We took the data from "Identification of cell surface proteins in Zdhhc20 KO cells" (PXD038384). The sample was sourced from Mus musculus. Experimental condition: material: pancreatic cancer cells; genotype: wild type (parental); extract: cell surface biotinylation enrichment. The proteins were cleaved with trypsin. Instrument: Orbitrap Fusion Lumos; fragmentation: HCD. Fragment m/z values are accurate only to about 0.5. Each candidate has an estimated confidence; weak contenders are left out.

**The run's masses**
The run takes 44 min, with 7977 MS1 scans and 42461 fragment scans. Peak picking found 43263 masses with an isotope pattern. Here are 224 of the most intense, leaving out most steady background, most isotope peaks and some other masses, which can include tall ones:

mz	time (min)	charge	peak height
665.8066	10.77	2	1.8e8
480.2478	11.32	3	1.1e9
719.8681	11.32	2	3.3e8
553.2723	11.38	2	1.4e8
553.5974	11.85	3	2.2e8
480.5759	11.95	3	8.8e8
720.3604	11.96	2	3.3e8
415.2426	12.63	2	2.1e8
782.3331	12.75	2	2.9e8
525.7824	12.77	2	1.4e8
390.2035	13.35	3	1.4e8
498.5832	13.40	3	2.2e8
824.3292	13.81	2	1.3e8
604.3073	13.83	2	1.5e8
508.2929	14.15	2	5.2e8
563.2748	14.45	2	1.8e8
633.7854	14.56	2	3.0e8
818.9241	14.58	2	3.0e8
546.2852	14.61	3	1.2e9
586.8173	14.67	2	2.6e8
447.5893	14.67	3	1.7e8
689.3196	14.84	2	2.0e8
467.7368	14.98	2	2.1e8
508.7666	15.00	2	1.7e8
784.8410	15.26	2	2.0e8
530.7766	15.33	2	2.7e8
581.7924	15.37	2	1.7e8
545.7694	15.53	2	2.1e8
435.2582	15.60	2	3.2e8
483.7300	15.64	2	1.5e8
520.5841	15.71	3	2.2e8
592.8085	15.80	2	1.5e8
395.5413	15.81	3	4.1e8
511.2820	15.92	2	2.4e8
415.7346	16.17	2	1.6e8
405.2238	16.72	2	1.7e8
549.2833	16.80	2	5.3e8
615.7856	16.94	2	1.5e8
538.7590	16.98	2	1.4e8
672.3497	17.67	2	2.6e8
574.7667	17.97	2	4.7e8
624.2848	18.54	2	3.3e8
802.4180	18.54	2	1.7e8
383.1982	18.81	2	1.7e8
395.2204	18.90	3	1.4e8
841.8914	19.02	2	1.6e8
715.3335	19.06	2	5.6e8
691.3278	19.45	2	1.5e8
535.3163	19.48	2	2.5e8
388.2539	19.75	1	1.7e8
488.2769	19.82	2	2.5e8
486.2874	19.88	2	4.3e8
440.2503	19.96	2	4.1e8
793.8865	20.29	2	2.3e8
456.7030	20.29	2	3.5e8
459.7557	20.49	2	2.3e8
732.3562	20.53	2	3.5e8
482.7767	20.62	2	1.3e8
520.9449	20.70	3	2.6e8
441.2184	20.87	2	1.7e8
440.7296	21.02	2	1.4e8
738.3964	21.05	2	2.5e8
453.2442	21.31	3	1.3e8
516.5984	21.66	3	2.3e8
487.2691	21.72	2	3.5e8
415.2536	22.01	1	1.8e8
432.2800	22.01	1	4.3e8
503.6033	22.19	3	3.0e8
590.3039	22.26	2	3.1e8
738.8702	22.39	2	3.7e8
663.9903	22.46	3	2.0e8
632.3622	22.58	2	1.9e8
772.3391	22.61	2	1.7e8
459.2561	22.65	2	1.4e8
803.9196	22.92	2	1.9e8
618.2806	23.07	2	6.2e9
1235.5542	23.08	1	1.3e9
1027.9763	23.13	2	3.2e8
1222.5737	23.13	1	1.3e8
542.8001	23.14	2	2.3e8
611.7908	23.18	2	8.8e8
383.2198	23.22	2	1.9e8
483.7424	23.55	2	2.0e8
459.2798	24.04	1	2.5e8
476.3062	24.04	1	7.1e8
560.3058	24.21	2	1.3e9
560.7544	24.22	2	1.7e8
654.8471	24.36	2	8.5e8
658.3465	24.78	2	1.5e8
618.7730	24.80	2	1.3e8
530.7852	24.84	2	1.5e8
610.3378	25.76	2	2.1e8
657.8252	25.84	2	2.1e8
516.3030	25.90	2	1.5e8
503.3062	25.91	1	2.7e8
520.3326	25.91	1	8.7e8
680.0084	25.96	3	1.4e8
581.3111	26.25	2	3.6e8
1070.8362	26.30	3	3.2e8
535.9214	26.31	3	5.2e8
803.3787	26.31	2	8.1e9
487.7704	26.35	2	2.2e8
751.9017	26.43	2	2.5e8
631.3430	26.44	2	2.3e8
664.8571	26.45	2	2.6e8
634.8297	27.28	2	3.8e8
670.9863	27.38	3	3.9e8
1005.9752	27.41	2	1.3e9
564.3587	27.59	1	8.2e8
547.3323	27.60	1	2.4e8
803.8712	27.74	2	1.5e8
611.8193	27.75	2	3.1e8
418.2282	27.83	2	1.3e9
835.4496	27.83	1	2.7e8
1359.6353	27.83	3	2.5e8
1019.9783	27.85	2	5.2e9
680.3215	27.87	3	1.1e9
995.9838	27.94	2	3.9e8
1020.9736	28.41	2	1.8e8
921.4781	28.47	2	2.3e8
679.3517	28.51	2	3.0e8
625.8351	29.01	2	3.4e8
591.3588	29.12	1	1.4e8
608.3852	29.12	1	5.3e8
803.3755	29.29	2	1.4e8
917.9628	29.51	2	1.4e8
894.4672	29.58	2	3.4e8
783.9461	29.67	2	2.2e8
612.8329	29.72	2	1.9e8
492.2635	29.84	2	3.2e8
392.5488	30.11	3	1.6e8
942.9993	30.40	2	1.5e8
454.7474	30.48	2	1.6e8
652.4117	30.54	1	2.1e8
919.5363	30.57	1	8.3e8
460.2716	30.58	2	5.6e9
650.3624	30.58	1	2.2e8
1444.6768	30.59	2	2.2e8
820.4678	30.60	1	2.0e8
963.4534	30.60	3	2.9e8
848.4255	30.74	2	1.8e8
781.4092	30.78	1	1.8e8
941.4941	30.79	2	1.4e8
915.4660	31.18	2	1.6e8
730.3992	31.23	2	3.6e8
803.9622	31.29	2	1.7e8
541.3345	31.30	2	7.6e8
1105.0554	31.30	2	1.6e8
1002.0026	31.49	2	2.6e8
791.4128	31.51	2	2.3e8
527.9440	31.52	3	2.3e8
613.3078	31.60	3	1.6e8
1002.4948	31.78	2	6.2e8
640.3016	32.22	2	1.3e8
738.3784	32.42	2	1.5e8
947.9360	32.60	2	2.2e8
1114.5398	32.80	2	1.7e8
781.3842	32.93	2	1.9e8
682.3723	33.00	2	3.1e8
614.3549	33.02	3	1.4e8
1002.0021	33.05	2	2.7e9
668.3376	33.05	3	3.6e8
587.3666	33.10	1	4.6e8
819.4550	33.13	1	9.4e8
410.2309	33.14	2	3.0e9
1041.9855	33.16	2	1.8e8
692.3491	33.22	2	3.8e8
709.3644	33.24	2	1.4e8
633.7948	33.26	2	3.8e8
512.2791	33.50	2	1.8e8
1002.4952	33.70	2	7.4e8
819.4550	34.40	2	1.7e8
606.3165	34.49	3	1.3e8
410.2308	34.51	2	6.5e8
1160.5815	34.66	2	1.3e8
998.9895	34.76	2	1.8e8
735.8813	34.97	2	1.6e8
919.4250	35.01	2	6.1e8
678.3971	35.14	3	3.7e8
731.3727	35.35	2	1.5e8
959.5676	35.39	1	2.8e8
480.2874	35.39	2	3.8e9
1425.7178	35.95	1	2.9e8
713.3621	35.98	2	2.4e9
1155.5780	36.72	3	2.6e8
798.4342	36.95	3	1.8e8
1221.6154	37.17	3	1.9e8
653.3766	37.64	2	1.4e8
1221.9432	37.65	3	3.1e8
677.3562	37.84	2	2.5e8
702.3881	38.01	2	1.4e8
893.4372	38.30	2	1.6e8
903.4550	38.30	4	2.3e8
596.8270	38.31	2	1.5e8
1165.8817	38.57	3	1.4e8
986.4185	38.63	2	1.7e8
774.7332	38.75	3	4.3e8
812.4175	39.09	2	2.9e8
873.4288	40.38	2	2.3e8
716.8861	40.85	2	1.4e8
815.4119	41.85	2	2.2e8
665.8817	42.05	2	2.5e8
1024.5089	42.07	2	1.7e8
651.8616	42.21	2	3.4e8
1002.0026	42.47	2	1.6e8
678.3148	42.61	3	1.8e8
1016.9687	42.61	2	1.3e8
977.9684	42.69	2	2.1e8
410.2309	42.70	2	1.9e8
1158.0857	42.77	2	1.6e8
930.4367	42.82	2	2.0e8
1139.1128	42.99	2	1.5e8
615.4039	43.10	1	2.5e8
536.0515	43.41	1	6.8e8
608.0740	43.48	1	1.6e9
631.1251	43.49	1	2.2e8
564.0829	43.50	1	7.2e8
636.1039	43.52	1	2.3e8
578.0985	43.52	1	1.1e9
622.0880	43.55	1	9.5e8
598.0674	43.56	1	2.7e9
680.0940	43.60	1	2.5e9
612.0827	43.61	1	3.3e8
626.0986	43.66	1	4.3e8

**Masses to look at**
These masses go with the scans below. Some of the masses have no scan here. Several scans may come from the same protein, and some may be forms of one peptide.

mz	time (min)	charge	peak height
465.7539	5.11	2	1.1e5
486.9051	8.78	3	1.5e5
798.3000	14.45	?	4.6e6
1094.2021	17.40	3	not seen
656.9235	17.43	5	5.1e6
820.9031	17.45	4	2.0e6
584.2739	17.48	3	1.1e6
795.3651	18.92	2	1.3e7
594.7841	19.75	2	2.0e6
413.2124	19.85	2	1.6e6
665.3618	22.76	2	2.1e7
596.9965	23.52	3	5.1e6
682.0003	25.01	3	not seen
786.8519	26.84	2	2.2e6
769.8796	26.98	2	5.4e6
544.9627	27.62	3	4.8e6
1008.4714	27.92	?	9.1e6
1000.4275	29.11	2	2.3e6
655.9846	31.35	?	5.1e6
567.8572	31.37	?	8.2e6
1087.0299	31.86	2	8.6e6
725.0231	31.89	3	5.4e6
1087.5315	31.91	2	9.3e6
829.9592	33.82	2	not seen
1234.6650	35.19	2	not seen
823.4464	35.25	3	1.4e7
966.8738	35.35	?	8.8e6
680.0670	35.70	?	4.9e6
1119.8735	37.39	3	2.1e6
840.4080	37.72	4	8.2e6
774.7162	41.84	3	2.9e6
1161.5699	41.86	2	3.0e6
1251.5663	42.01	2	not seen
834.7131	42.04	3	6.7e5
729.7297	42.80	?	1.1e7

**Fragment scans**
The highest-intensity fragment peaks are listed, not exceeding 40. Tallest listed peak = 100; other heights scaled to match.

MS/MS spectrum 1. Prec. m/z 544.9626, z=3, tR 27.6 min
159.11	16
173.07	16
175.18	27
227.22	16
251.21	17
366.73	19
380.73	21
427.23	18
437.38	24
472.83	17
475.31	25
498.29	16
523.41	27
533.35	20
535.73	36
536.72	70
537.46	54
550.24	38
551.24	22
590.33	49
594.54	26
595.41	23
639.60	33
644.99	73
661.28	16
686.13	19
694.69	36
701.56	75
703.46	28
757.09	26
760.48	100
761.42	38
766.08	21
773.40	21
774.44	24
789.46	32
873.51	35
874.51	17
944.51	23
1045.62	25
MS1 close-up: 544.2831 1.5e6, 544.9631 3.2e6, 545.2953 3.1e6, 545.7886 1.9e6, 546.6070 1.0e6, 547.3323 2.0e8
Assignments: {"475.31": "y_4", "590.33": "y_5", "703.46": "y_6", "760.48": "y_7", "944.51": "y_9", "472.83": "y_9++", "1045.62": "y_10", "523.41": "y_10++", "639.60": "y_12++", "380.73": "b_8++ or y_7++", "437.38": "b_9++ or y_8++", "873.51": "y_8 or b_9", "761.42": "y_7 isotope"}
ID: GGLQTMTALGIDTARK (0.99)
Source protein: Integrin alpha-1 (Itga1, Q3V3R4)

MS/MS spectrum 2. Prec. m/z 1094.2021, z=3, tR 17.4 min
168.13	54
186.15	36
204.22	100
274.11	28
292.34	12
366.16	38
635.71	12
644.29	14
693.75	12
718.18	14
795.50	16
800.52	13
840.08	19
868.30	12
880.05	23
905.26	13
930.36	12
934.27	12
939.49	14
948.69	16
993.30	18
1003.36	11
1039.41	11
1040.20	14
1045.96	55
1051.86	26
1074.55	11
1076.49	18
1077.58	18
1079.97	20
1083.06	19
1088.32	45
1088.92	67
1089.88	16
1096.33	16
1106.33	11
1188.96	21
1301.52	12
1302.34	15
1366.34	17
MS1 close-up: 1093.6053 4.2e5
Assignments: {"644.29": "y_8", "840.08": "y_17++", "868.30": "y_26+++", "1366.34": "y_27++", "1051.86": "y_31+++", "693.75": "b_14++", "993.30": "b_19++", "366.16": "a_5", "880.05": "b_17++ or b_25+++", "905.26": "b_9 or y_27-H2O+++", "1301.52": "y_26++ or a_13"}
ID: GAPPAREPELSHSGSERPEHTGLLMGGPSGGGR (0.90)
Source protein: Basal cell adhesion molecule (Bcam, Q9R069)

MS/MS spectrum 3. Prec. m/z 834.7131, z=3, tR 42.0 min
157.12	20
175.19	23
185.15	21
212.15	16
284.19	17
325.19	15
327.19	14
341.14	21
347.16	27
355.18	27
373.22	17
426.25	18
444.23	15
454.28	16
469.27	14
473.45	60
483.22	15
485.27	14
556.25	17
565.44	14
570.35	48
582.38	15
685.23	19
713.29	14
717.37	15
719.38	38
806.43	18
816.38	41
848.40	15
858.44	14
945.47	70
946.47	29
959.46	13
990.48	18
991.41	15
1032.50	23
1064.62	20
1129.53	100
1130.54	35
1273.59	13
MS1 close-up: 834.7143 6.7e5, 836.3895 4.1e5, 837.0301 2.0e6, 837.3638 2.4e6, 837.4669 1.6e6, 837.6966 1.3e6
Assignments: {"175.19": "y_1", "469.27": "y_3", "556.25": "y_4", "719.38": "y_5", "848.40": "y_6", "945.47": "y_7", "473.45": "y_7++", "1032.50": "y_8", "1129.53": "y_9", "565.44": "y_9++", "1273.59": "y_11", "373.22": "b_4", "713.29": "b_7", "157.12": "y_1-H2O", "284.19": "b_3-H2O", "355.18": "b_4-H2O", "454.28": "b_5-H2O", "444.23": "a_5", "946.47": "y_7 isotope", "1130.54": "y_9 isotope"}
ID: EGDAVQLLCQGDGSPSPEYSFFR (0.99)
Source protein: Basal cell adhesion molecule (Bcam, Q9R069)

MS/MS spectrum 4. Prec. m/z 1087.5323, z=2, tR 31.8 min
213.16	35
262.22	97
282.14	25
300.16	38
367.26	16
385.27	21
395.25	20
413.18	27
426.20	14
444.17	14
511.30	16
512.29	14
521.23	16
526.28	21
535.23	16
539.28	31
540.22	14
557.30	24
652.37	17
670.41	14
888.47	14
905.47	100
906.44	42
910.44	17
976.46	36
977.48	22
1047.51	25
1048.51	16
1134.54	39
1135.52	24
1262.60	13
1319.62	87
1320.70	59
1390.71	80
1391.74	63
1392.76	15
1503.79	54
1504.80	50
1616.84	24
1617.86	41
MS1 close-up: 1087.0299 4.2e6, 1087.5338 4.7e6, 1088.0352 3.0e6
Assignments: {"262.22": "y_2", "535.23": "y_5", "905.47": "y_8", "976.46": "y_9", "1047.51": "y_10", "1134.54": "y_11", "1262.60": "y_12", "1319.62": "y_13", "1390.71": "y_14", "1503.79": "y_15", "1616.84": "y_16", "444.17": "b_5", "557.30": "b_6", "670.41": "b_7", "888.47": "y_8-NH3", "426.20": "b_5-H2O", "539.28": "b_6-H2O", "652.37": "b_7-H2O", "540.22": "b_6-H2O isotope", "906.44": "y_8 isotope", "977.48": "y_9 isotope", "1048.51": "y_10 isotope", "1135.52": "y_11 isotope", "1320.70": "y_13 isotope", "1391.74": "y_14 isotope", "1504.80": "y_15 isotope"}
ID: GSPDSIILAGQSAAPSWGTDSR selected as M+1 (0.99)
Source protein: Isoform 3 of Integrin beta-4 (Itgb4, A2A863-3) (or a close relative)

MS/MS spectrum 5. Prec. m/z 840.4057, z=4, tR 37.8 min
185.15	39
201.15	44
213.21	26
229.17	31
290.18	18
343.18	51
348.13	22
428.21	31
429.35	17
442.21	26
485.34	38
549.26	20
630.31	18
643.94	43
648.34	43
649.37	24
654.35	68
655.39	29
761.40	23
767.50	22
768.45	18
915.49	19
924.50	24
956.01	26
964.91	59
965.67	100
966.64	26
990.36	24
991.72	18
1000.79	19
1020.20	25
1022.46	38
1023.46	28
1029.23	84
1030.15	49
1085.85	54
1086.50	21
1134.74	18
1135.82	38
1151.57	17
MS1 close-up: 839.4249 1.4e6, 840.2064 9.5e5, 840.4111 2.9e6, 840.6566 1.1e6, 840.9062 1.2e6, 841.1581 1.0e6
Assignments: {"348.13": "y_4", "485.34": "y_5", "648.34": "y_6", "924.50": "y_8", "1151.57": "y_11", "964.91": "y_18++", "643.94": "y_18+++", "1000.79": "y_19++", "1029.23": "y_20++", "1085.85": "y_21++", "915.49": "y_26+++", "229.17": "b_2", "343.18": "b_3", "442.21": "b_4", "990.36": "b_9", "630.31": "y_6-H2O", "956.01": "y_18-H2O++", "1020.20": "y_20-H2O++", "201.15": "a_2", "761.40": "y_7 or b_7", "649.37": "y_6 isotope"}
ID: DLNVDGFNDVVIGAPLEDDHAGAVYIYHGSGK selected as M+1 (0.85); or something else (0.15)
Source protein: Integrin alpha-1 (Itga1, Q3V3R4)

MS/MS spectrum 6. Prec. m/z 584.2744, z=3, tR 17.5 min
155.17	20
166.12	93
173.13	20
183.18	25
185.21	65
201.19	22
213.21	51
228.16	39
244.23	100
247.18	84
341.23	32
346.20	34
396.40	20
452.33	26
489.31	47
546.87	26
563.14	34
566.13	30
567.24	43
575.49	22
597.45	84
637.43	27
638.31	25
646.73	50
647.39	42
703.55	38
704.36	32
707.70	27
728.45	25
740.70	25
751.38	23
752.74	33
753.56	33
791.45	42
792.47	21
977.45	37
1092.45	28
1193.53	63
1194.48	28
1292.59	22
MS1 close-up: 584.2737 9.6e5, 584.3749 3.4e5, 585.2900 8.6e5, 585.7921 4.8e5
Assignments: {"452.33": "y_3", "567.24": "y_4", "704.36": "y_5", "791.45": "y_6", "396.40": "y_6++", "977.45": "y_8", "489.31": "y_8++", "1092.45": "y_9", "546.87": "y_9++", "1193.53": "y_10", "597.45": "y_10++", "1292.59": "y_11", "646.73": "y_11++", "703.55": "y_12++", "752.74": "y_13++", "247.18": "b_2", "346.20": "b_3", "707.70": "b_13++", "792.47": "y_6 isotope", "1194.48": "y_10 isotope"}
ID: VM[+15.9949]VIVTDGESHDNYR (0.99)
Source protein: Integrin alpha-1 (Itga1, Q3V3R4)

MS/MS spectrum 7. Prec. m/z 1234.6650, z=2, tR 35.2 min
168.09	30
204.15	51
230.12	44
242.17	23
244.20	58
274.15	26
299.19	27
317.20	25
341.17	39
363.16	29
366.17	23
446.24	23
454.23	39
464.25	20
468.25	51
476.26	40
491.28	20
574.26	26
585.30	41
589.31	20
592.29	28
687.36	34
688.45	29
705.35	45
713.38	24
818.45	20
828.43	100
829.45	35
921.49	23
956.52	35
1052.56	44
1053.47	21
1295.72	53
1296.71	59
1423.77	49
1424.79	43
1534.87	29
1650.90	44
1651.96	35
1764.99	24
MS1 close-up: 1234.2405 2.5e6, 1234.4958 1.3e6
Assignments: {"244.20": "y_2", "828.43": "y_7", "956.52": "y_8", "1295.72": "y_11", "1423.77": "y_13", "1650.90": "y_15", "230.12": "b_2", "317.20": "b_3", "464.25": "b_4", "592.29": "b_5", "705.35": "b_6", "818.45": "b_7", "713.38": "y_6-H2O", "1052.56": "y_9-NH3", "1534.87": "y_14-NH3", "299.19": "b_3-H2O", "446.24": "b_4-H2O", "574.26": "b_5-H2O", "687.36": "b_6-H2O", "829.45": "y_7 isotope", "1053.47": "y_9-NH3 isotope", "1424.79": "y_13 isotope", "1651.96": "y_15 isotope"}
ID: TQSFQLIVQGAPELKPNEIMPK (0.99)
Source protein: Basal cell adhesion molecule (Bcam, Q9R069)

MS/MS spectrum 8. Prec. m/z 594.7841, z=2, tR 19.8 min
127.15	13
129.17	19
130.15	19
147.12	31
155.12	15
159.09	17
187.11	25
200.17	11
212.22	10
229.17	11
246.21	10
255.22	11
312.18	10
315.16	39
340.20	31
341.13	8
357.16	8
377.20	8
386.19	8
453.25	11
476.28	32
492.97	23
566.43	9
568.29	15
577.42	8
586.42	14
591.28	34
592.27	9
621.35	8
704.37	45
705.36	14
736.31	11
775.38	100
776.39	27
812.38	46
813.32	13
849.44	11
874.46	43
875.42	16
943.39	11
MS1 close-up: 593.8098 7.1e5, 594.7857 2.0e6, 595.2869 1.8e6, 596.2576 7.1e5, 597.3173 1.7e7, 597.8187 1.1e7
Assignments: {"476.28": "y_4", "591.28": "y_5", "704.37": "y_6", "775.38": "y_7", "874.46": "y_8", "566.43": "y_10++", "187.11": "b_2", "315.16": "b_3", "255.22": "y_2-NH3", "159.09": "a_2", "386.19": "a_4", "592.27": "y_5 isotope", "705.36": "y_6 isotope", "776.39": "y_7 isotope", "875.42": "y_8 isotope"}
ID: GEQVALDCTPR (0.90)
Source protein: Basal cell adhesion molecule (Bcam, Q9R069)

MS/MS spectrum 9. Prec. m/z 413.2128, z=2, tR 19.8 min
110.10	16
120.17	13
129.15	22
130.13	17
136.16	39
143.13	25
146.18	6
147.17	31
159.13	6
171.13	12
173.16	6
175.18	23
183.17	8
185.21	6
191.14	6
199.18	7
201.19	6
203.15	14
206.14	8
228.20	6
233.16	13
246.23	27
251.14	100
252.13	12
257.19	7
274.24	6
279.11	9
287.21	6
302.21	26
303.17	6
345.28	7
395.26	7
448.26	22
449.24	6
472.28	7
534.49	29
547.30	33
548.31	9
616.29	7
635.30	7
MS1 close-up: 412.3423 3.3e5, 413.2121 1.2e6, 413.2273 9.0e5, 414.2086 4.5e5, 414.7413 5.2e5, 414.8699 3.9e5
Assignments: {"147.17": "y_1", "246.23": "y_2", "345.28": "y_3", "448.26": "y_4", "547.30": "y_5", "274.24": "y_5++", "279.11": "b_2", "129.15": "y_1-H2O", "228.20": "y_2-H2O", "251.14": "a_2", "136.16": "imm Y", "449.24": "y_4 isotope", "548.31": "y_5 isotope"}
ID: DYVCVVK (0.99)
Source protein: Basal cell adhesion molecule (Bcam, Q9R069)

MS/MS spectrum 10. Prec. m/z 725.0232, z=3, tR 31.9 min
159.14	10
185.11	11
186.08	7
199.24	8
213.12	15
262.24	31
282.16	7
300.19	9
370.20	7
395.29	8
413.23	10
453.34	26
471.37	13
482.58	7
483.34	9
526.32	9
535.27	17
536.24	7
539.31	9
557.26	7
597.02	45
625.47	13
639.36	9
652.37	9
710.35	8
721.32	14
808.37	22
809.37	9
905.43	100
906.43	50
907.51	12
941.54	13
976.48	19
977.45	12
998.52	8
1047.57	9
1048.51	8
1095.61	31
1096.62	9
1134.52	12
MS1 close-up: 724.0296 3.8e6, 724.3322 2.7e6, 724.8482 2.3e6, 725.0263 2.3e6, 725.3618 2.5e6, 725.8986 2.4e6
Assignments: {"262.24": "y_2", "535.27": "y_5", "721.32": "y_6", "808.37": "y_7", "905.43": "y_8", "453.34": "y_8++", "976.48": "y_9", "1047.57": "y_10", "1134.52": "y_11", "557.26": "b_6", "539.31": "b_6-H2O", "652.37": "b_7-H2O", "159.14": "imm W", "536.24": "y_5 isotope", "809.37": "y_7 isotope", "906.43": "y_8 isotope", "977.45": "y_9 isotope"}
ID: GSPDSIILAGQSAAPSWGTDSR (0.90)
Source protein: Isoform 3 of Integrin beta-4 (Itgb4, A2A863-3) (or a close relative)

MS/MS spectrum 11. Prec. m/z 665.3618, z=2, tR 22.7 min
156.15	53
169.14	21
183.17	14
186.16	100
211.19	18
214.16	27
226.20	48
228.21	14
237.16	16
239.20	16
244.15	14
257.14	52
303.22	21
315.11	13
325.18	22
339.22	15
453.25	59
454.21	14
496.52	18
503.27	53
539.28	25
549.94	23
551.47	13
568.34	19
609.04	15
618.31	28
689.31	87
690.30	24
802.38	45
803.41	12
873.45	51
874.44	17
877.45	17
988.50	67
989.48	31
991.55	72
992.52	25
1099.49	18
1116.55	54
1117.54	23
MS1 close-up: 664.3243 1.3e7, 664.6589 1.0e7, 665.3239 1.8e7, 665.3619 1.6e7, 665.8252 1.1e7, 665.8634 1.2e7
Assignments: {"303.22": "y_2", "503.27": "y_4", "991.55": "y_8", "496.52": "y_8++", "609.04": "y_10++", "211.19": "b_2", "339.22": "b_3", "877.45": "y_7-NH3", "551.47": "y_9-H2O++", "183.17": "a_2", "992.52": "y_8 isotope"}
ID: LPQPVYETVQR (0.98)
Source protein: tRNA-dihydrouridine(20) synthase [NAD(P)+]-like (Dus2, Q9D7B1)

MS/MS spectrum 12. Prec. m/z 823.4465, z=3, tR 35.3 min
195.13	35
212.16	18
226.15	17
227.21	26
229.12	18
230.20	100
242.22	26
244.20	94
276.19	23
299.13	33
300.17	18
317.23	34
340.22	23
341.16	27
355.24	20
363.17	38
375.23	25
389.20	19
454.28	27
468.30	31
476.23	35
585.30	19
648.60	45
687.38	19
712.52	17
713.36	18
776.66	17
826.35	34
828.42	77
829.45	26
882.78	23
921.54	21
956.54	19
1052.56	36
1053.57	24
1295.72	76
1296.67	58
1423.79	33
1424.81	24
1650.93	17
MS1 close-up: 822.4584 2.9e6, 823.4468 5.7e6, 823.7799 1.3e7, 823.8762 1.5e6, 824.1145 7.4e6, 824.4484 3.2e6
The same neutral mass as scan 7, at another charge and at about the same time. Shared peaks include that scan's b_2, b_3, y_2, y_7, y_8, y_11, y_13 and y_15.
Assignments: {"244.20": "y_2", "375.23": "y_3", "828.42": "y_7", "956.54": "y_8", "1295.72": "y_11", "648.60": "y_11++", "1423.79": "y_13", "712.52": "y_13++", "776.66": "y_14++", "1650.93": "y_15", "826.35": "y_15++", "882.78": "y_16++", "230.20": "b_2", "317.23": "b_3", "226.15": "y_2-H2O", "227.21": "y_2-NH3", "713.36": "y_6-H2O", "1052.56": "y_9-NH3", "212.16": "b_2-H2O", "299.13": "b_3-H2O", "687.38": "b_6-H2O", "829.45": "y_7 isotope", "1053.57": "y_9-NH3 isotope", "1296.67": "y_11 isotope", "1424.81": "y_13 isotope"}
ID: TQSFQLIVQGAPELKPNEIMPK (0.99)
Source protein: Basal cell adhesion molecule (Bcam, Q9R069)

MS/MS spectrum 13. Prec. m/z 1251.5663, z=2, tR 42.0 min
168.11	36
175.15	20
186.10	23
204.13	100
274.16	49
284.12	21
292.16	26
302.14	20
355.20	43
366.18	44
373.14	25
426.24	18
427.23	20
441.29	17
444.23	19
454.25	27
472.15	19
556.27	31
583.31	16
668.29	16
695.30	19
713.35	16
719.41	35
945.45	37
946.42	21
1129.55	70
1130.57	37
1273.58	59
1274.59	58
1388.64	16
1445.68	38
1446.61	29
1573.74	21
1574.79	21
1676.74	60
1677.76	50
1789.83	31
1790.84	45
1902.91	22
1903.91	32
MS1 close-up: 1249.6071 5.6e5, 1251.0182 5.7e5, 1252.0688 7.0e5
The same neutral mass as scan 3, at another charge and at about the same time. Recurring here: scan 3's b_4, b_7, y_1, y_4, y_5, y_7, y_9 and y_11.
Assignments: {"175.15": "y_1", "556.27": "y_4", "719.41": "y_5", "945.45": "y_7", "1129.55": "y_9", "1273.58": "y_11", "1388.64": "y_12", "1445.68": "y_13", "1573.74": "y_14", "1676.74": "y_15", "1789.83": "y_16", "1902.91": "y_17", "302.14": "b_3", "373.14": "b_4", "472.15": "b_5", "713.35": "b_7", "284.12": "b_3-H2O", "355.20": "b_4-H2O", "454.25": "b_5-H2O", "583.31": "b_6-NH3", "274.16": "a_3", "444.23": "a_5", "695.30": "b_7-H2O or y_12++", "946.42": "y_7 isotope", "1130.57": "y_9 isotope", "1274.59": "y_11 isotope", "1446.61": "y_13 isotope", "1574.79": "y_14 isotope", "1677.76": "y_15 isotope", "1903.91": "y_17 isotope"}
ID: EGDAVQLLCQGDGSPSPEYSFFR (0.99)
Source protein: Basal cell adhesion molecule (Bcam, Q9R069)

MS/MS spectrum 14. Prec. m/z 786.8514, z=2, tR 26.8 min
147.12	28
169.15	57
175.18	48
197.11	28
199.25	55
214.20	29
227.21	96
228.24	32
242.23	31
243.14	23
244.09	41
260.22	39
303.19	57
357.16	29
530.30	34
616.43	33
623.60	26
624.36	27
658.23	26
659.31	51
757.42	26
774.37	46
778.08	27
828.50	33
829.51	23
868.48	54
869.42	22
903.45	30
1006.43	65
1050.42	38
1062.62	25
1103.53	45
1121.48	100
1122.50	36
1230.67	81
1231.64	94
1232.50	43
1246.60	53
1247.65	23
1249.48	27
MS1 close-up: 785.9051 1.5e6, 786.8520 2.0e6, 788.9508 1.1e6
Assignments: {"175.18": "y_1", "303.19": "y_2", "530.30": "y_4", "659.31": "y_5", "774.37": "y_6", "903.45": "y_7", "1006.43": "y_8", "1121.48": "y_9", "1249.48": "y_10", "757.42": "y_6-NH3", "778.08": "prec-H2O++", "1122.50": "y_9 isotope"}
ID: [-17.0265]-QVIQDCEDENIQR (0.99)
Source protein: Integrin alpha-1 (Itga1, Q3V3R4)

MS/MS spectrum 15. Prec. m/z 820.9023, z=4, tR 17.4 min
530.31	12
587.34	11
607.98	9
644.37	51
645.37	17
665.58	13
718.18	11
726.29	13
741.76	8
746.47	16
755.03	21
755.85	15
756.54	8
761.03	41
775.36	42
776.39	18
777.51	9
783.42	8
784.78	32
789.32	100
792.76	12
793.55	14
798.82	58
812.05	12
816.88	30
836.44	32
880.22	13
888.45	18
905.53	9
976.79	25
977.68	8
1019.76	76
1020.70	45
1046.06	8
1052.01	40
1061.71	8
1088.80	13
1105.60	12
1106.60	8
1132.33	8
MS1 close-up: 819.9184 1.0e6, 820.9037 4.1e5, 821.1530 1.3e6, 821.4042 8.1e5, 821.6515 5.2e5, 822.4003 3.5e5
Assignments: {"530.31": "y_6", "587.34": "y_7", "644.37": "y_8", "775.36": "y_9", "888.45": "y_10", "976.79": "y_20++", "1088.80": "y_22++", "726.29": "y_22+++", "905.53": "b_9", "1105.60": "b_11", "665.58": "b_13++", "1061.71": "b_20++", "761.03": "b_22+++", "645.37": "y_8 isotope", "1106.60": "b_11 isotope"}
ID: GAPPAREPELSHSGSERPEHTGLLMGGPSGGGR (0.99)
Source protein: Basal cell adhesion molecule (Bcam, Q9R069)

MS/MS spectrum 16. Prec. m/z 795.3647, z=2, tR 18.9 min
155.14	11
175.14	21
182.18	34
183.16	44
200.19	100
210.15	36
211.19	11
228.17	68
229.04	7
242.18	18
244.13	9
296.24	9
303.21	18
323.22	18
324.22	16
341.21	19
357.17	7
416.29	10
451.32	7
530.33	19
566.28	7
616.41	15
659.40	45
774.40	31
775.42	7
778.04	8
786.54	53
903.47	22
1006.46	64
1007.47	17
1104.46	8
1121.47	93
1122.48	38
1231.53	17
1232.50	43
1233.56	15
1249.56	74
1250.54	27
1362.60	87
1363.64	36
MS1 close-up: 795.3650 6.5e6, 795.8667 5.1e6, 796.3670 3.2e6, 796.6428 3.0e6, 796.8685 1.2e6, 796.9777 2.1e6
Compared with scan 14, the neutral mass is about 17.03 Da heavier. The peaks in common include that scan's y_2, y_4, y_5, y_6, y_7, y_8, y_9 and y_10.
Assignments: {"175.14": "y_1", "303.21": "y_2", "416.29": "y_3", "530.33": "y_4", "659.40": "y_5", "774.40": "y_6", "903.47": "y_7", "1006.46": "y_8", "1121.47": "y_9", "1249.56": "y_10", "1362.60": "y_11", "228.17": "b_2", "341.21": "b_3", "1104.46": "y_9-NH3", "1231.53": "y_10-H2O", "1232.50": "y_10-NH3", "616.41": "y_10-H2O++", "210.15": "b_2-H2O", "323.22": "b_3-H2O", "451.32": "b_4-H2O", "566.28": "b_5-H2O", "200.19": "a_2", "786.54": "prec-H2O++", "775.42": "y_6 isotope", "1007.47": "y_8 isotope", "1122.48": "y_9 isotope", "1233.56": "y_10-NH3 isotope", "1250.54": "y_10 isotope", "1363.64": "y_11 isotope"}
ID: QVIQDCEDENIQR (0.99)
Source protein: Integrin alpha-1 (Itga1, Q3V3R4)

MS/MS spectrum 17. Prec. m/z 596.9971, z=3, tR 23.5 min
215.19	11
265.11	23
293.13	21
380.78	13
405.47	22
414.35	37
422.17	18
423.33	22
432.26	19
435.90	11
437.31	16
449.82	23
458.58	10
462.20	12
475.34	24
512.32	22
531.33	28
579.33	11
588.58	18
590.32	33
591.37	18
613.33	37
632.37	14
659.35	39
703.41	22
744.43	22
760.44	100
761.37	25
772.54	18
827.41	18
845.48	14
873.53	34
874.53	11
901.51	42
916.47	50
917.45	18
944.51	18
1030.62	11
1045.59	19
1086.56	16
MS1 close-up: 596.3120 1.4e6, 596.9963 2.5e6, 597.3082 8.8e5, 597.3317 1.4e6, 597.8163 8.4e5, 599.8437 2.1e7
Relative to scan 1, this peptide measures about 156.10 Da heavier. Recurring here: scan 1's y_4, y_5, y_6, y_7, y_9 and y_10.
Assignments: {"475.34": "y_4", "590.32": "y_5", "703.41": "y_6", "760.44": "y_7", "380.78": "y_7++", "873.53": "y_8", "437.31": "y_8++", "944.51": "y_9", "1045.59": "y_10", "512.32": "b_5", "613.33": "b_6", "744.43": "b_7", "845.48": "b_8", "423.33": "b_8++", "916.47": "b_9", "1086.56": "b_11", "827.41": "b_8-H2O", "414.35": "b_8-H2O++", "449.82": "b_9-H2O++", "761.37": "y_7 isotope", "874.53": "y_8 isotope", "917.45": "b_9 isotope"}
ID: RGGLQTMTALGIDTARK (0.99)
Source protein: Integrin alpha-1 (Itga1, Q3V3R4)

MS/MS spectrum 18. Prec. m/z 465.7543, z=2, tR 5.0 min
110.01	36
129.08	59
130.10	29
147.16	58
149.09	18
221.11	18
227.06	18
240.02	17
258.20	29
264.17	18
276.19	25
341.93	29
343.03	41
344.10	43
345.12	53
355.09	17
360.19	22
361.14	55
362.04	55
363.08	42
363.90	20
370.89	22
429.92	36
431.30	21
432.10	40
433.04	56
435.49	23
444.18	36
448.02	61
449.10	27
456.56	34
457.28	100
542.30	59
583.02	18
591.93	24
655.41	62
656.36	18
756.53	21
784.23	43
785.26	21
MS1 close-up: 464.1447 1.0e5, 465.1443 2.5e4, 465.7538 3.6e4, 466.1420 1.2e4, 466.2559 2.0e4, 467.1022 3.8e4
Assignments: {"147.16": "y_1", "276.19": "y_2", "542.30": "b_4", "655.41": "b_5", "129.08": "y_1-H2O", "258.20": "y_2-H2O", "456.56": "prec-H2O++", "656.36": "b_5 isotope"}
ID: QRQELEK (0.55); or something else (0.45)

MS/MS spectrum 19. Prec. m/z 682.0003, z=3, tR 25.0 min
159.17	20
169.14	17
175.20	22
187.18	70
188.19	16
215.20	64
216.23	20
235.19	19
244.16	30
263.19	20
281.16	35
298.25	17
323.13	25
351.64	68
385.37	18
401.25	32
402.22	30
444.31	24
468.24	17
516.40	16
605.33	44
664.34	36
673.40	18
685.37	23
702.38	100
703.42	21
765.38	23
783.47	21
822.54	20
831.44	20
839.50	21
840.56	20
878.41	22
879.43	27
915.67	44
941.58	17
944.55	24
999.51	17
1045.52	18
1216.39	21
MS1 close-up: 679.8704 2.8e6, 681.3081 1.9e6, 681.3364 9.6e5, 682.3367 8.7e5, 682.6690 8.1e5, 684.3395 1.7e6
Assignments: {"175.20": "y_1", "605.33": "y_5", "702.38": "y_6", "351.64": "y_6++", "831.44": "y_7", "999.51": "y_9", "822.54": "y_15++", "915.67": "y_16++", "215.20": "b_2", "401.25": "b_3", "944.55": "b_8", "1045.52": "b_9", "685.37": "y_6-NH3", "187.18": "a_2", "159.17": "imm W", "703.42": "y_6 isotope"}
ID: LTWSQRGDTPAEPPFEGR (0.90)
Source protein: Basal cell adhesion molecule (Bcam, Q9R069)

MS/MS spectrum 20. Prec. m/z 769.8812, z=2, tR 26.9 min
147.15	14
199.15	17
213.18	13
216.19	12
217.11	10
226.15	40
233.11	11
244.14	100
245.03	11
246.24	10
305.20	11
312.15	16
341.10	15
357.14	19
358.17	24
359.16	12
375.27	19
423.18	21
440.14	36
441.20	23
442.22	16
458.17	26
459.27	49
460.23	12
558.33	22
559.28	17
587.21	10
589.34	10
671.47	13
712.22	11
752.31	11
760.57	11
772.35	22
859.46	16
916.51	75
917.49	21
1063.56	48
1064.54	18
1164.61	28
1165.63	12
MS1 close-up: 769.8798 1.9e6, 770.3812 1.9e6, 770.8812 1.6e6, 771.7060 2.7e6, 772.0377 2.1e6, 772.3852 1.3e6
Assignments: {"147.15": "y_1", "358.17": "y_3", "459.27": "y_4", "558.33": "y_5", "671.47": "y_6", "772.35": "y_7", "859.46": "y_8", "916.51": "y_9", "1063.56": "y_10", "1164.61": "y_11", "375.27": "b_3", "341.10": "y_3-NH3", "357.14": "b_3-H2O", "458.17": "b_4-H2O", "216.19": "a_2", "226.15": "y_2-H2O or b_2-H2O", "244.14": "y_2 or b_2", "460.23": "y_4 isotope", "917.49": "y_9 isotope", "1064.54": "y_10 isotope", "1165.63": "y_11 isotope"}
ID: ENMTFGSTLVTNPK (0.99)
Source protein: Integrin alpha-1 (Itga1, Q3V3R4)

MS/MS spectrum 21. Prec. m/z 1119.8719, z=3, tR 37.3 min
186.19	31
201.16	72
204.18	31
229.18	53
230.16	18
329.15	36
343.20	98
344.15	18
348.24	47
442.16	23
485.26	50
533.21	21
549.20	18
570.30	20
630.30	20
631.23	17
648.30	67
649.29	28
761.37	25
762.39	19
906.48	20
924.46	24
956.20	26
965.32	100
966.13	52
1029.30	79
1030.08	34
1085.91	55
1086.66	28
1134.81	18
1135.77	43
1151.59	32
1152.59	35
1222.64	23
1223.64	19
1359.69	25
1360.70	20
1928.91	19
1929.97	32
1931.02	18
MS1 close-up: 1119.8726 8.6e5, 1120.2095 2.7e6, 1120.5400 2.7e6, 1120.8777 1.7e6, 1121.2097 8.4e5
Assignments: {"204.18": "y_2", "348.24": "y_4", "485.26": "y_5", "648.30": "y_6", "924.46": "y_8", "1151.59": "y_11", "1222.64": "y_12", "1359.69": "y_13", "1928.91": "y_18", "965.32": "y_18++", "1029.30": "y_20++", "1085.91": "y_21++", "1134.81": "y_22++", "229.18": "b_2", "343.20": "b_3", "442.16": "b_4", "186.19": "y_2-H2O", "630.30": "y_6-H2O", "906.48": "y_8-H2O", "956.20": "y_18-H2O++", "201.16": "a_2", "761.37": "y_7 or b_7", "649.29": "y_6 isotope", "1223.64": "y_12 isotope", "1360.70": "y_13 isotope"}
ID: DLNVDGFNDVVIGAPLEDDHAGAVYIYHGSGK (0.99)
Source protein: Integrin alpha-1 (Itga1, Q3V3R4)

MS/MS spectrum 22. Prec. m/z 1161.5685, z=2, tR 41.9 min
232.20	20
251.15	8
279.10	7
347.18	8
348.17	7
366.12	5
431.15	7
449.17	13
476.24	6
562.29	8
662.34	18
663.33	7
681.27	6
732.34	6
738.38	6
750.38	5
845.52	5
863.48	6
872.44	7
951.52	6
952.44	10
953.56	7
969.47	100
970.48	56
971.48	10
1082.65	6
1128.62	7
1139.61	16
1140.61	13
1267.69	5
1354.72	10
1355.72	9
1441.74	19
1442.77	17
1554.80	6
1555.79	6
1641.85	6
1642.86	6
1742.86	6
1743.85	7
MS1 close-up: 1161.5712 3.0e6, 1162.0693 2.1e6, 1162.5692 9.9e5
Assignments: {"232.20": "y_2", "347.18": "y_3", "476.24": "y_4", "662.34": "y_5", "872.44": "y_7", "969.47": "y_8", "1082.65": "y_9", "1139.61": "y_10", "1267.69": "y_11", "1354.72": "y_12", "1441.74": "y_13", "1554.80": "y_14", "1641.85": "y_15", "1742.86": "y_16", "279.10": "b_2", "366.12": "b_3", "681.27": "b_6", "951.52": "y_8-H2O", "952.44": "y_8-NH3", "449.17": "b_4-H2O", "562.29": "b_5-H2O", "750.38": "b_7-H2O", "863.48": "b_8-H2O", "251.15": "a_2", "953.56": "y_8-NH3 isotope", "970.48": "y_8 isotope", "1140.61": "y_10 isotope", "1355.72": "y_12 isotope", "1442.77": "y_13 isotope", "1555.79": "y_14 isotope", "1743.85": "y_16 isotope"}
ID: DYSTLTSLSSQGLPPIWEDGR (0.99)
Source protein: Isoform 3 of Integrin beta-4 (Itgb4, A2A863-3) (or a close relative)

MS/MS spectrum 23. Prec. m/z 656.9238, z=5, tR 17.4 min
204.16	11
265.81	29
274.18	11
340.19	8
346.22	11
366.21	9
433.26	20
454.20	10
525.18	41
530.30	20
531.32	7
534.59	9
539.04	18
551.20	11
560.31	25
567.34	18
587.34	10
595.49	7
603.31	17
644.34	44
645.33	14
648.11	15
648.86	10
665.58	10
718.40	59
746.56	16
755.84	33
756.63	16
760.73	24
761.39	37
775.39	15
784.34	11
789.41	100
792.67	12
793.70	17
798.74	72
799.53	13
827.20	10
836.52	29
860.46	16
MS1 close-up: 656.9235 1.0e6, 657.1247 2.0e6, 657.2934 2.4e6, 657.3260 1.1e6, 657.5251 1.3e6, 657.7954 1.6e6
The same neutral mass as scan 15, in a different charge state and at about the same time. Recurring here: scan 15's b_13++, y_6, y_7, y_8 and y_9.
Assignments: {"346.22": "y_4", "433.26": "y_5", "530.30": "y_6", "265.81": "y_6++", "587.34": "y_7", "644.34": "y_8", "775.39": "y_9", "648.86": "y_14++", "340.19": "b_7++", "665.58": "b_13++", "798.74": "b_23+++", "366.21": "a_5", "531.32": "y_6 isotope", "645.33": "y_8 isotope"}
ID: GAPPAREPELSHSGSERPEHTGLLMGGPSGGGR (0.90)
Source protein: Basal cell adhesion molecule (Bcam, Q9R069)

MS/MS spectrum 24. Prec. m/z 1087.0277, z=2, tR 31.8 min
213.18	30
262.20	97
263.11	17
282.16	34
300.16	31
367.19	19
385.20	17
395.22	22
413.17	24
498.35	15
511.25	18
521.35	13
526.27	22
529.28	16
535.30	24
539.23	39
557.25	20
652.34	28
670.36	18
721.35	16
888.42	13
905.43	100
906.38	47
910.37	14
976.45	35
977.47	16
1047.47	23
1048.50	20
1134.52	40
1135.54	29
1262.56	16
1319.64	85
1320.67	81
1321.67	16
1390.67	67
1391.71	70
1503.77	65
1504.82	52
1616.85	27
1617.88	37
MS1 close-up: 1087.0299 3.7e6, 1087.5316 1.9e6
Same neutral mass as scan 10, at another charge and at about the same time. Shared peaks include that scan's b_6, y_2, y_5, y_6, y_8, y_9, y_10 and y_11.
Assignments: {"262.20": "y_2", "535.30": "y_5", "721.35": "y_6", "905.43": "y_8", "976.45": "y_9", "1047.47": "y_10", "1134.52": "y_11", "1262.56": "y_12", "1319.64": "y_13", "1390.67": "y_14", "1503.77": "y_15", "1616.85": "y_16", "557.25": "b_6", "670.36": "b_7", "888.42": "y_8-NH3", "539.23": "b_6-H2O", "652.34": "b_7-H2O", "529.28": "a_6", "906.38": "y_8 isotope", "977.47": "y_9 isotope", "1135.54": "y_11 isotope", "1320.67": "y_13 isotope", "1391.71": "y_14 isotope", "1504.82": "y_15 isotope"}
ID: GSPDSIILAGQSAAPSWGTDSR (0.99)
Source protein: Isoform 3 of Integrin beta-4 (Itgb4, A2A863-3) (or a close relative)

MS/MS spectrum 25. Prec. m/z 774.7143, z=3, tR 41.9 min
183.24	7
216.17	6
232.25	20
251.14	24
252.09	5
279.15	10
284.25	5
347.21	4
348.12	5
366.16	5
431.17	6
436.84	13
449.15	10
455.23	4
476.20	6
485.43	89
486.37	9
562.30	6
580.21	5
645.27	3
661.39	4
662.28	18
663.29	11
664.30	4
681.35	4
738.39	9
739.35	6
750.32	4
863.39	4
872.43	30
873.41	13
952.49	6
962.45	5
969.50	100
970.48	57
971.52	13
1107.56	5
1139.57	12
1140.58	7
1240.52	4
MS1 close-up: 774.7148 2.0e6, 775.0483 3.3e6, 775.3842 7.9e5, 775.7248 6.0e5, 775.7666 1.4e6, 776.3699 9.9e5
Same neutral mass as scan 22, at another charge and at about the same time. Shared peaks include that scan's b_6, y_2, y_3, y_4, y_5, y_7, y_8 and y_10.
Assignments: {"232.25": "y_2", "347.21": "y_3", "476.20": "y_4", "662.28": "y_5", "872.43": "y_7", "436.84": "y_7++", "969.50": "y_8", "485.43": "y_8++", "1139.57": "y_10", "279.15": "b_2", "366.16": "b_3", "580.21": "b_5", "681.35": "b_6", "1240.52": "b_12", "645.27": "y_5-NH3", "952.49": "y_8-NH3", "348.12": "b_3-H2O", "449.15": "b_4-H2O", "562.30": "b_5-H2O", "750.32": "b_7-H2O", "251.14": "a_2", "873.41": "y_7 isotope", "970.48": "y_8 isotope", "1140.58": "y_10 isotope"}
ID: DYSTLTSLSSQGLPPIWEDGR (0.99)
Source protein: Isoform 3 of Integrin beta-4 (Itgb4, A2A863-3) (or a close relative)

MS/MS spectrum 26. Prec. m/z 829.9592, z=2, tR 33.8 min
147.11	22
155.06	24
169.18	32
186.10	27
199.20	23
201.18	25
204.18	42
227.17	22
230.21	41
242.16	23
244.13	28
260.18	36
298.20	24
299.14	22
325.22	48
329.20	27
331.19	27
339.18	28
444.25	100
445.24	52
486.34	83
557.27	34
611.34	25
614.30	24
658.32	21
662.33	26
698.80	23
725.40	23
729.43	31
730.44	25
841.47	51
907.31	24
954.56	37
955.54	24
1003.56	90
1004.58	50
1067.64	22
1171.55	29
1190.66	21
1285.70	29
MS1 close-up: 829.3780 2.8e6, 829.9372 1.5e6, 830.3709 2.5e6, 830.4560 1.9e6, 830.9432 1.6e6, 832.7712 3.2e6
Compared with scan 7, this peptide measures about 809.41 Da lighter. The peaks in common include that scan's b_2. Shifted by that mass: that scan's y_8 to 147.11 (y_1 here), y_11 to 486.34 (y_4 here), y_13 to 614.30 (y_6 here), y_15 to 841.47 (y_8 here).
Assignments: {"147.11": "y_1", "260.18": "y_2", "486.34": "y_4", "557.27": "y_5", "614.30": "y_6", "841.47": "y_8", "954.56": "y_9", "1067.64": "y_10", "230.21": "b_2", "242.16": "y_2-H2O", "725.40": "y_7-NH3", "955.54": "y_9 isotope"}
ID: TQSFQLIVQGAPELK (0.99)
Source protein: Basal cell adhesion molecule (Bcam, Q9R069)

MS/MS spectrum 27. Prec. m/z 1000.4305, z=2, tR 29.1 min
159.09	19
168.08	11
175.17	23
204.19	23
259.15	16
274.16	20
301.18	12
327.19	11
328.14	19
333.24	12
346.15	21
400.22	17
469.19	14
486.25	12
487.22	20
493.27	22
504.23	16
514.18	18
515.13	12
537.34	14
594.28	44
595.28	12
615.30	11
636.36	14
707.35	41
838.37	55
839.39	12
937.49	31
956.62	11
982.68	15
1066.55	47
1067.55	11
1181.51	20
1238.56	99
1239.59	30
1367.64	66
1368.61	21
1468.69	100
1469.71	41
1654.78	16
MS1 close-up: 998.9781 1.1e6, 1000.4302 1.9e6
Assignments: {"493.27": "y_5", "594.28": "y_6", "707.35": "y_7", "838.37": "y_8", "937.49": "y_9", "469.19": "y_9++", "1066.55": "y_10", "1181.51": "y_11", "1238.56": "y_12", "1367.64": "y_13", "1468.69": "y_14", "1654.78": "y_15", "259.15": "b_3", "346.15": "b_4", "328.14": "b_4-H2O", "514.18": "b_5-H2O", "615.30": "b_6-H2O", "504.23": "a_5", "159.09": "imm W", "595.28": "y_6 isotope", "839.39": "y_8 isotope", "1067.55": "y_10 isotope", "1239.59": "y_12 isotope", "1368.61": "y_13 isotope", "1469.71": "y_14 isotope"}
ID: SGNSWTEGDEVMLTCSARG (0.99)
Source protein: Basal cell adhesion molecule (Bcam, Q9R069)

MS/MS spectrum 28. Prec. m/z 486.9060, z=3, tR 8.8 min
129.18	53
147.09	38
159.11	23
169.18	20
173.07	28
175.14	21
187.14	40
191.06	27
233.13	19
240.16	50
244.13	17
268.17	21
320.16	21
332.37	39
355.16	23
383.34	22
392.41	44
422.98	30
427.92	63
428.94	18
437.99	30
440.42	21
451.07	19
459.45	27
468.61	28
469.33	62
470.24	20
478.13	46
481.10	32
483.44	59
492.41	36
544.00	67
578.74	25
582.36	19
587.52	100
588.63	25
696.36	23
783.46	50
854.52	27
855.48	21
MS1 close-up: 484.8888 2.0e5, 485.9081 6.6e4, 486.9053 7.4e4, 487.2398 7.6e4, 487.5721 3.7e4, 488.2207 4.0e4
Assignments: {"147.09": "y_1", "332.37": "y_3", "469.33": "y_4", "582.36": "y_5", "696.36": "y_6", "783.46": "y_7", "392.41": "y_7++", "854.52": "y_8", "427.92": "y_8++", "492.41": "y_9++", "544.00": "y_10++", "587.52": "y_11++", "187.14": "b_2", "129.18": "y_1-H2O", "383.34": "y_7-H2O++", "169.18": "b_2-H2O", "268.17": "b_3-H2O", "355.16": "b_4-H2O", "159.11": "a_2", "481.10": "prec-H2O+++", "470.24": "y_4 isotope"}
ID: EGVSCEASNIHGKK (0.99)
Source protein: Basal cell adhesion molecule (Bcam, Q9R069)

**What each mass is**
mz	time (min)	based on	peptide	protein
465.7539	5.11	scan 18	QRQELEK (uncertain)	-
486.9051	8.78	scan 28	EGVSCEASNIHGKK	Bcam
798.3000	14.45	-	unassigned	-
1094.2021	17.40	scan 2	GAPPAREPELSHSGSERPEHTGLLMGGPSGGGR	Bcam
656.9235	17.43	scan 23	GAPPAREPELSHSGSERPEHTGLLMGGPSGGGR	Bcam
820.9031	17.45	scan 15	GAPPAREPELSHSGSERPEHTGLLMGGPSGGGR	Bcam
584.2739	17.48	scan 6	VM[+15.9949]VIVTDGESHDNYR	Itga1
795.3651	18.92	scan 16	QVIQDCEDENIQR	Itga1
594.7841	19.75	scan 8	GEQVALDCTPR	Bcam
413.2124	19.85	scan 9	DYVCVVK	Bcam
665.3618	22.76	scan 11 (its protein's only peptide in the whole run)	LPQPVYETVQR	Dus2 (rests on one peptide)
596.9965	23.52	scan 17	RGGLQTMTALGIDTARK	Itga1
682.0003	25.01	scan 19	LTWSQRGDTPAEPPFEGR	Bcam
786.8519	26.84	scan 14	[-17.0265]-QVIQDCEDENIQR	Itga1
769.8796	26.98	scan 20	ENMTFGSTLVTNPK	Itga1
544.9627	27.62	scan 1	GGLQTMTALGIDTARK	Itga1
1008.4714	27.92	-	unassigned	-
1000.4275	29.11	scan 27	SGNSWTEGDEVMLTCSARG	Bcam
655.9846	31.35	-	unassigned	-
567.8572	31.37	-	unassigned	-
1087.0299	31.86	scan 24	GSPDSIILAGQSAAPSWGTDSR	Itgb4 (or a close relative)
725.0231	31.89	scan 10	GSPDSIILAGQSAAPSWGTDSR	Itgb4 (or a close relative)
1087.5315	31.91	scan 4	GSPDSIILAGQSAAPSWGTDSR selected as M+1	Itgb4 (or a close relative)
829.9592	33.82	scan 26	TQSFQLIVQGAPELK	Bcam
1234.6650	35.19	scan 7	TQSFQLIVQGAPELKPNEIMPK	Bcam
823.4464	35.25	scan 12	TQSFQLIVQGAPELKPNEIMPK	Bcam
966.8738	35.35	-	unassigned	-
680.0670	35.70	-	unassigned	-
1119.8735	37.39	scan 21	DLNVDGFNDVVIGAPLEDDHAGAVYIYHGSGK	Itga1
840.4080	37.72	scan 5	DLNVDGFNDVVIGAPLEDDHAGAVYIYHGSGK selected as M+1	Itga1
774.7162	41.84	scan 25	DYSTLTSLSSQGLPPIWEDGR	Itgb4 (or a close relative)
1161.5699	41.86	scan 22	DYSTLTSLSSQGLPPIWEDGR	Itgb4 (or a close relative)
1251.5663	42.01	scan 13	EGDAVQLLCQGDGSPSPEYSFFR	Bcam
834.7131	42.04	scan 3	EGDAVQLLCQGDGSPSPEYSFFR	Bcam
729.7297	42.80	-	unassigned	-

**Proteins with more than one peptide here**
- Scans 1, 5, 6, 14, 16, 17, 20 and 21: 6 peptides of Integrin alpha-1 (Itga1, Q3V3R4). These scans cover residues 111-124, 243-259, 275-289, 292-304 and 579-610 of its 1179 residues.
- Scans 2, 3, 7, 8, 9, 12, 13, 15, 19, 23, 26, 27 and 28: 9 peptides of Basal cell adhesion molecule (Bcam, Q9R069). These scans cover residues 40-50, 115-121, 276-298, 431-471, 477-494, 512-525 and 580-612 of its 622 residues.
- Scans 4, 10, 22, 24 and 25: 2 peptides of Isoform 3 of Integrin beta-4 (Itgb4, A2A863-3). These scans cover residues 1440-1460 and 1485-1506 of its 1806 residues. Each could also come from a close relative.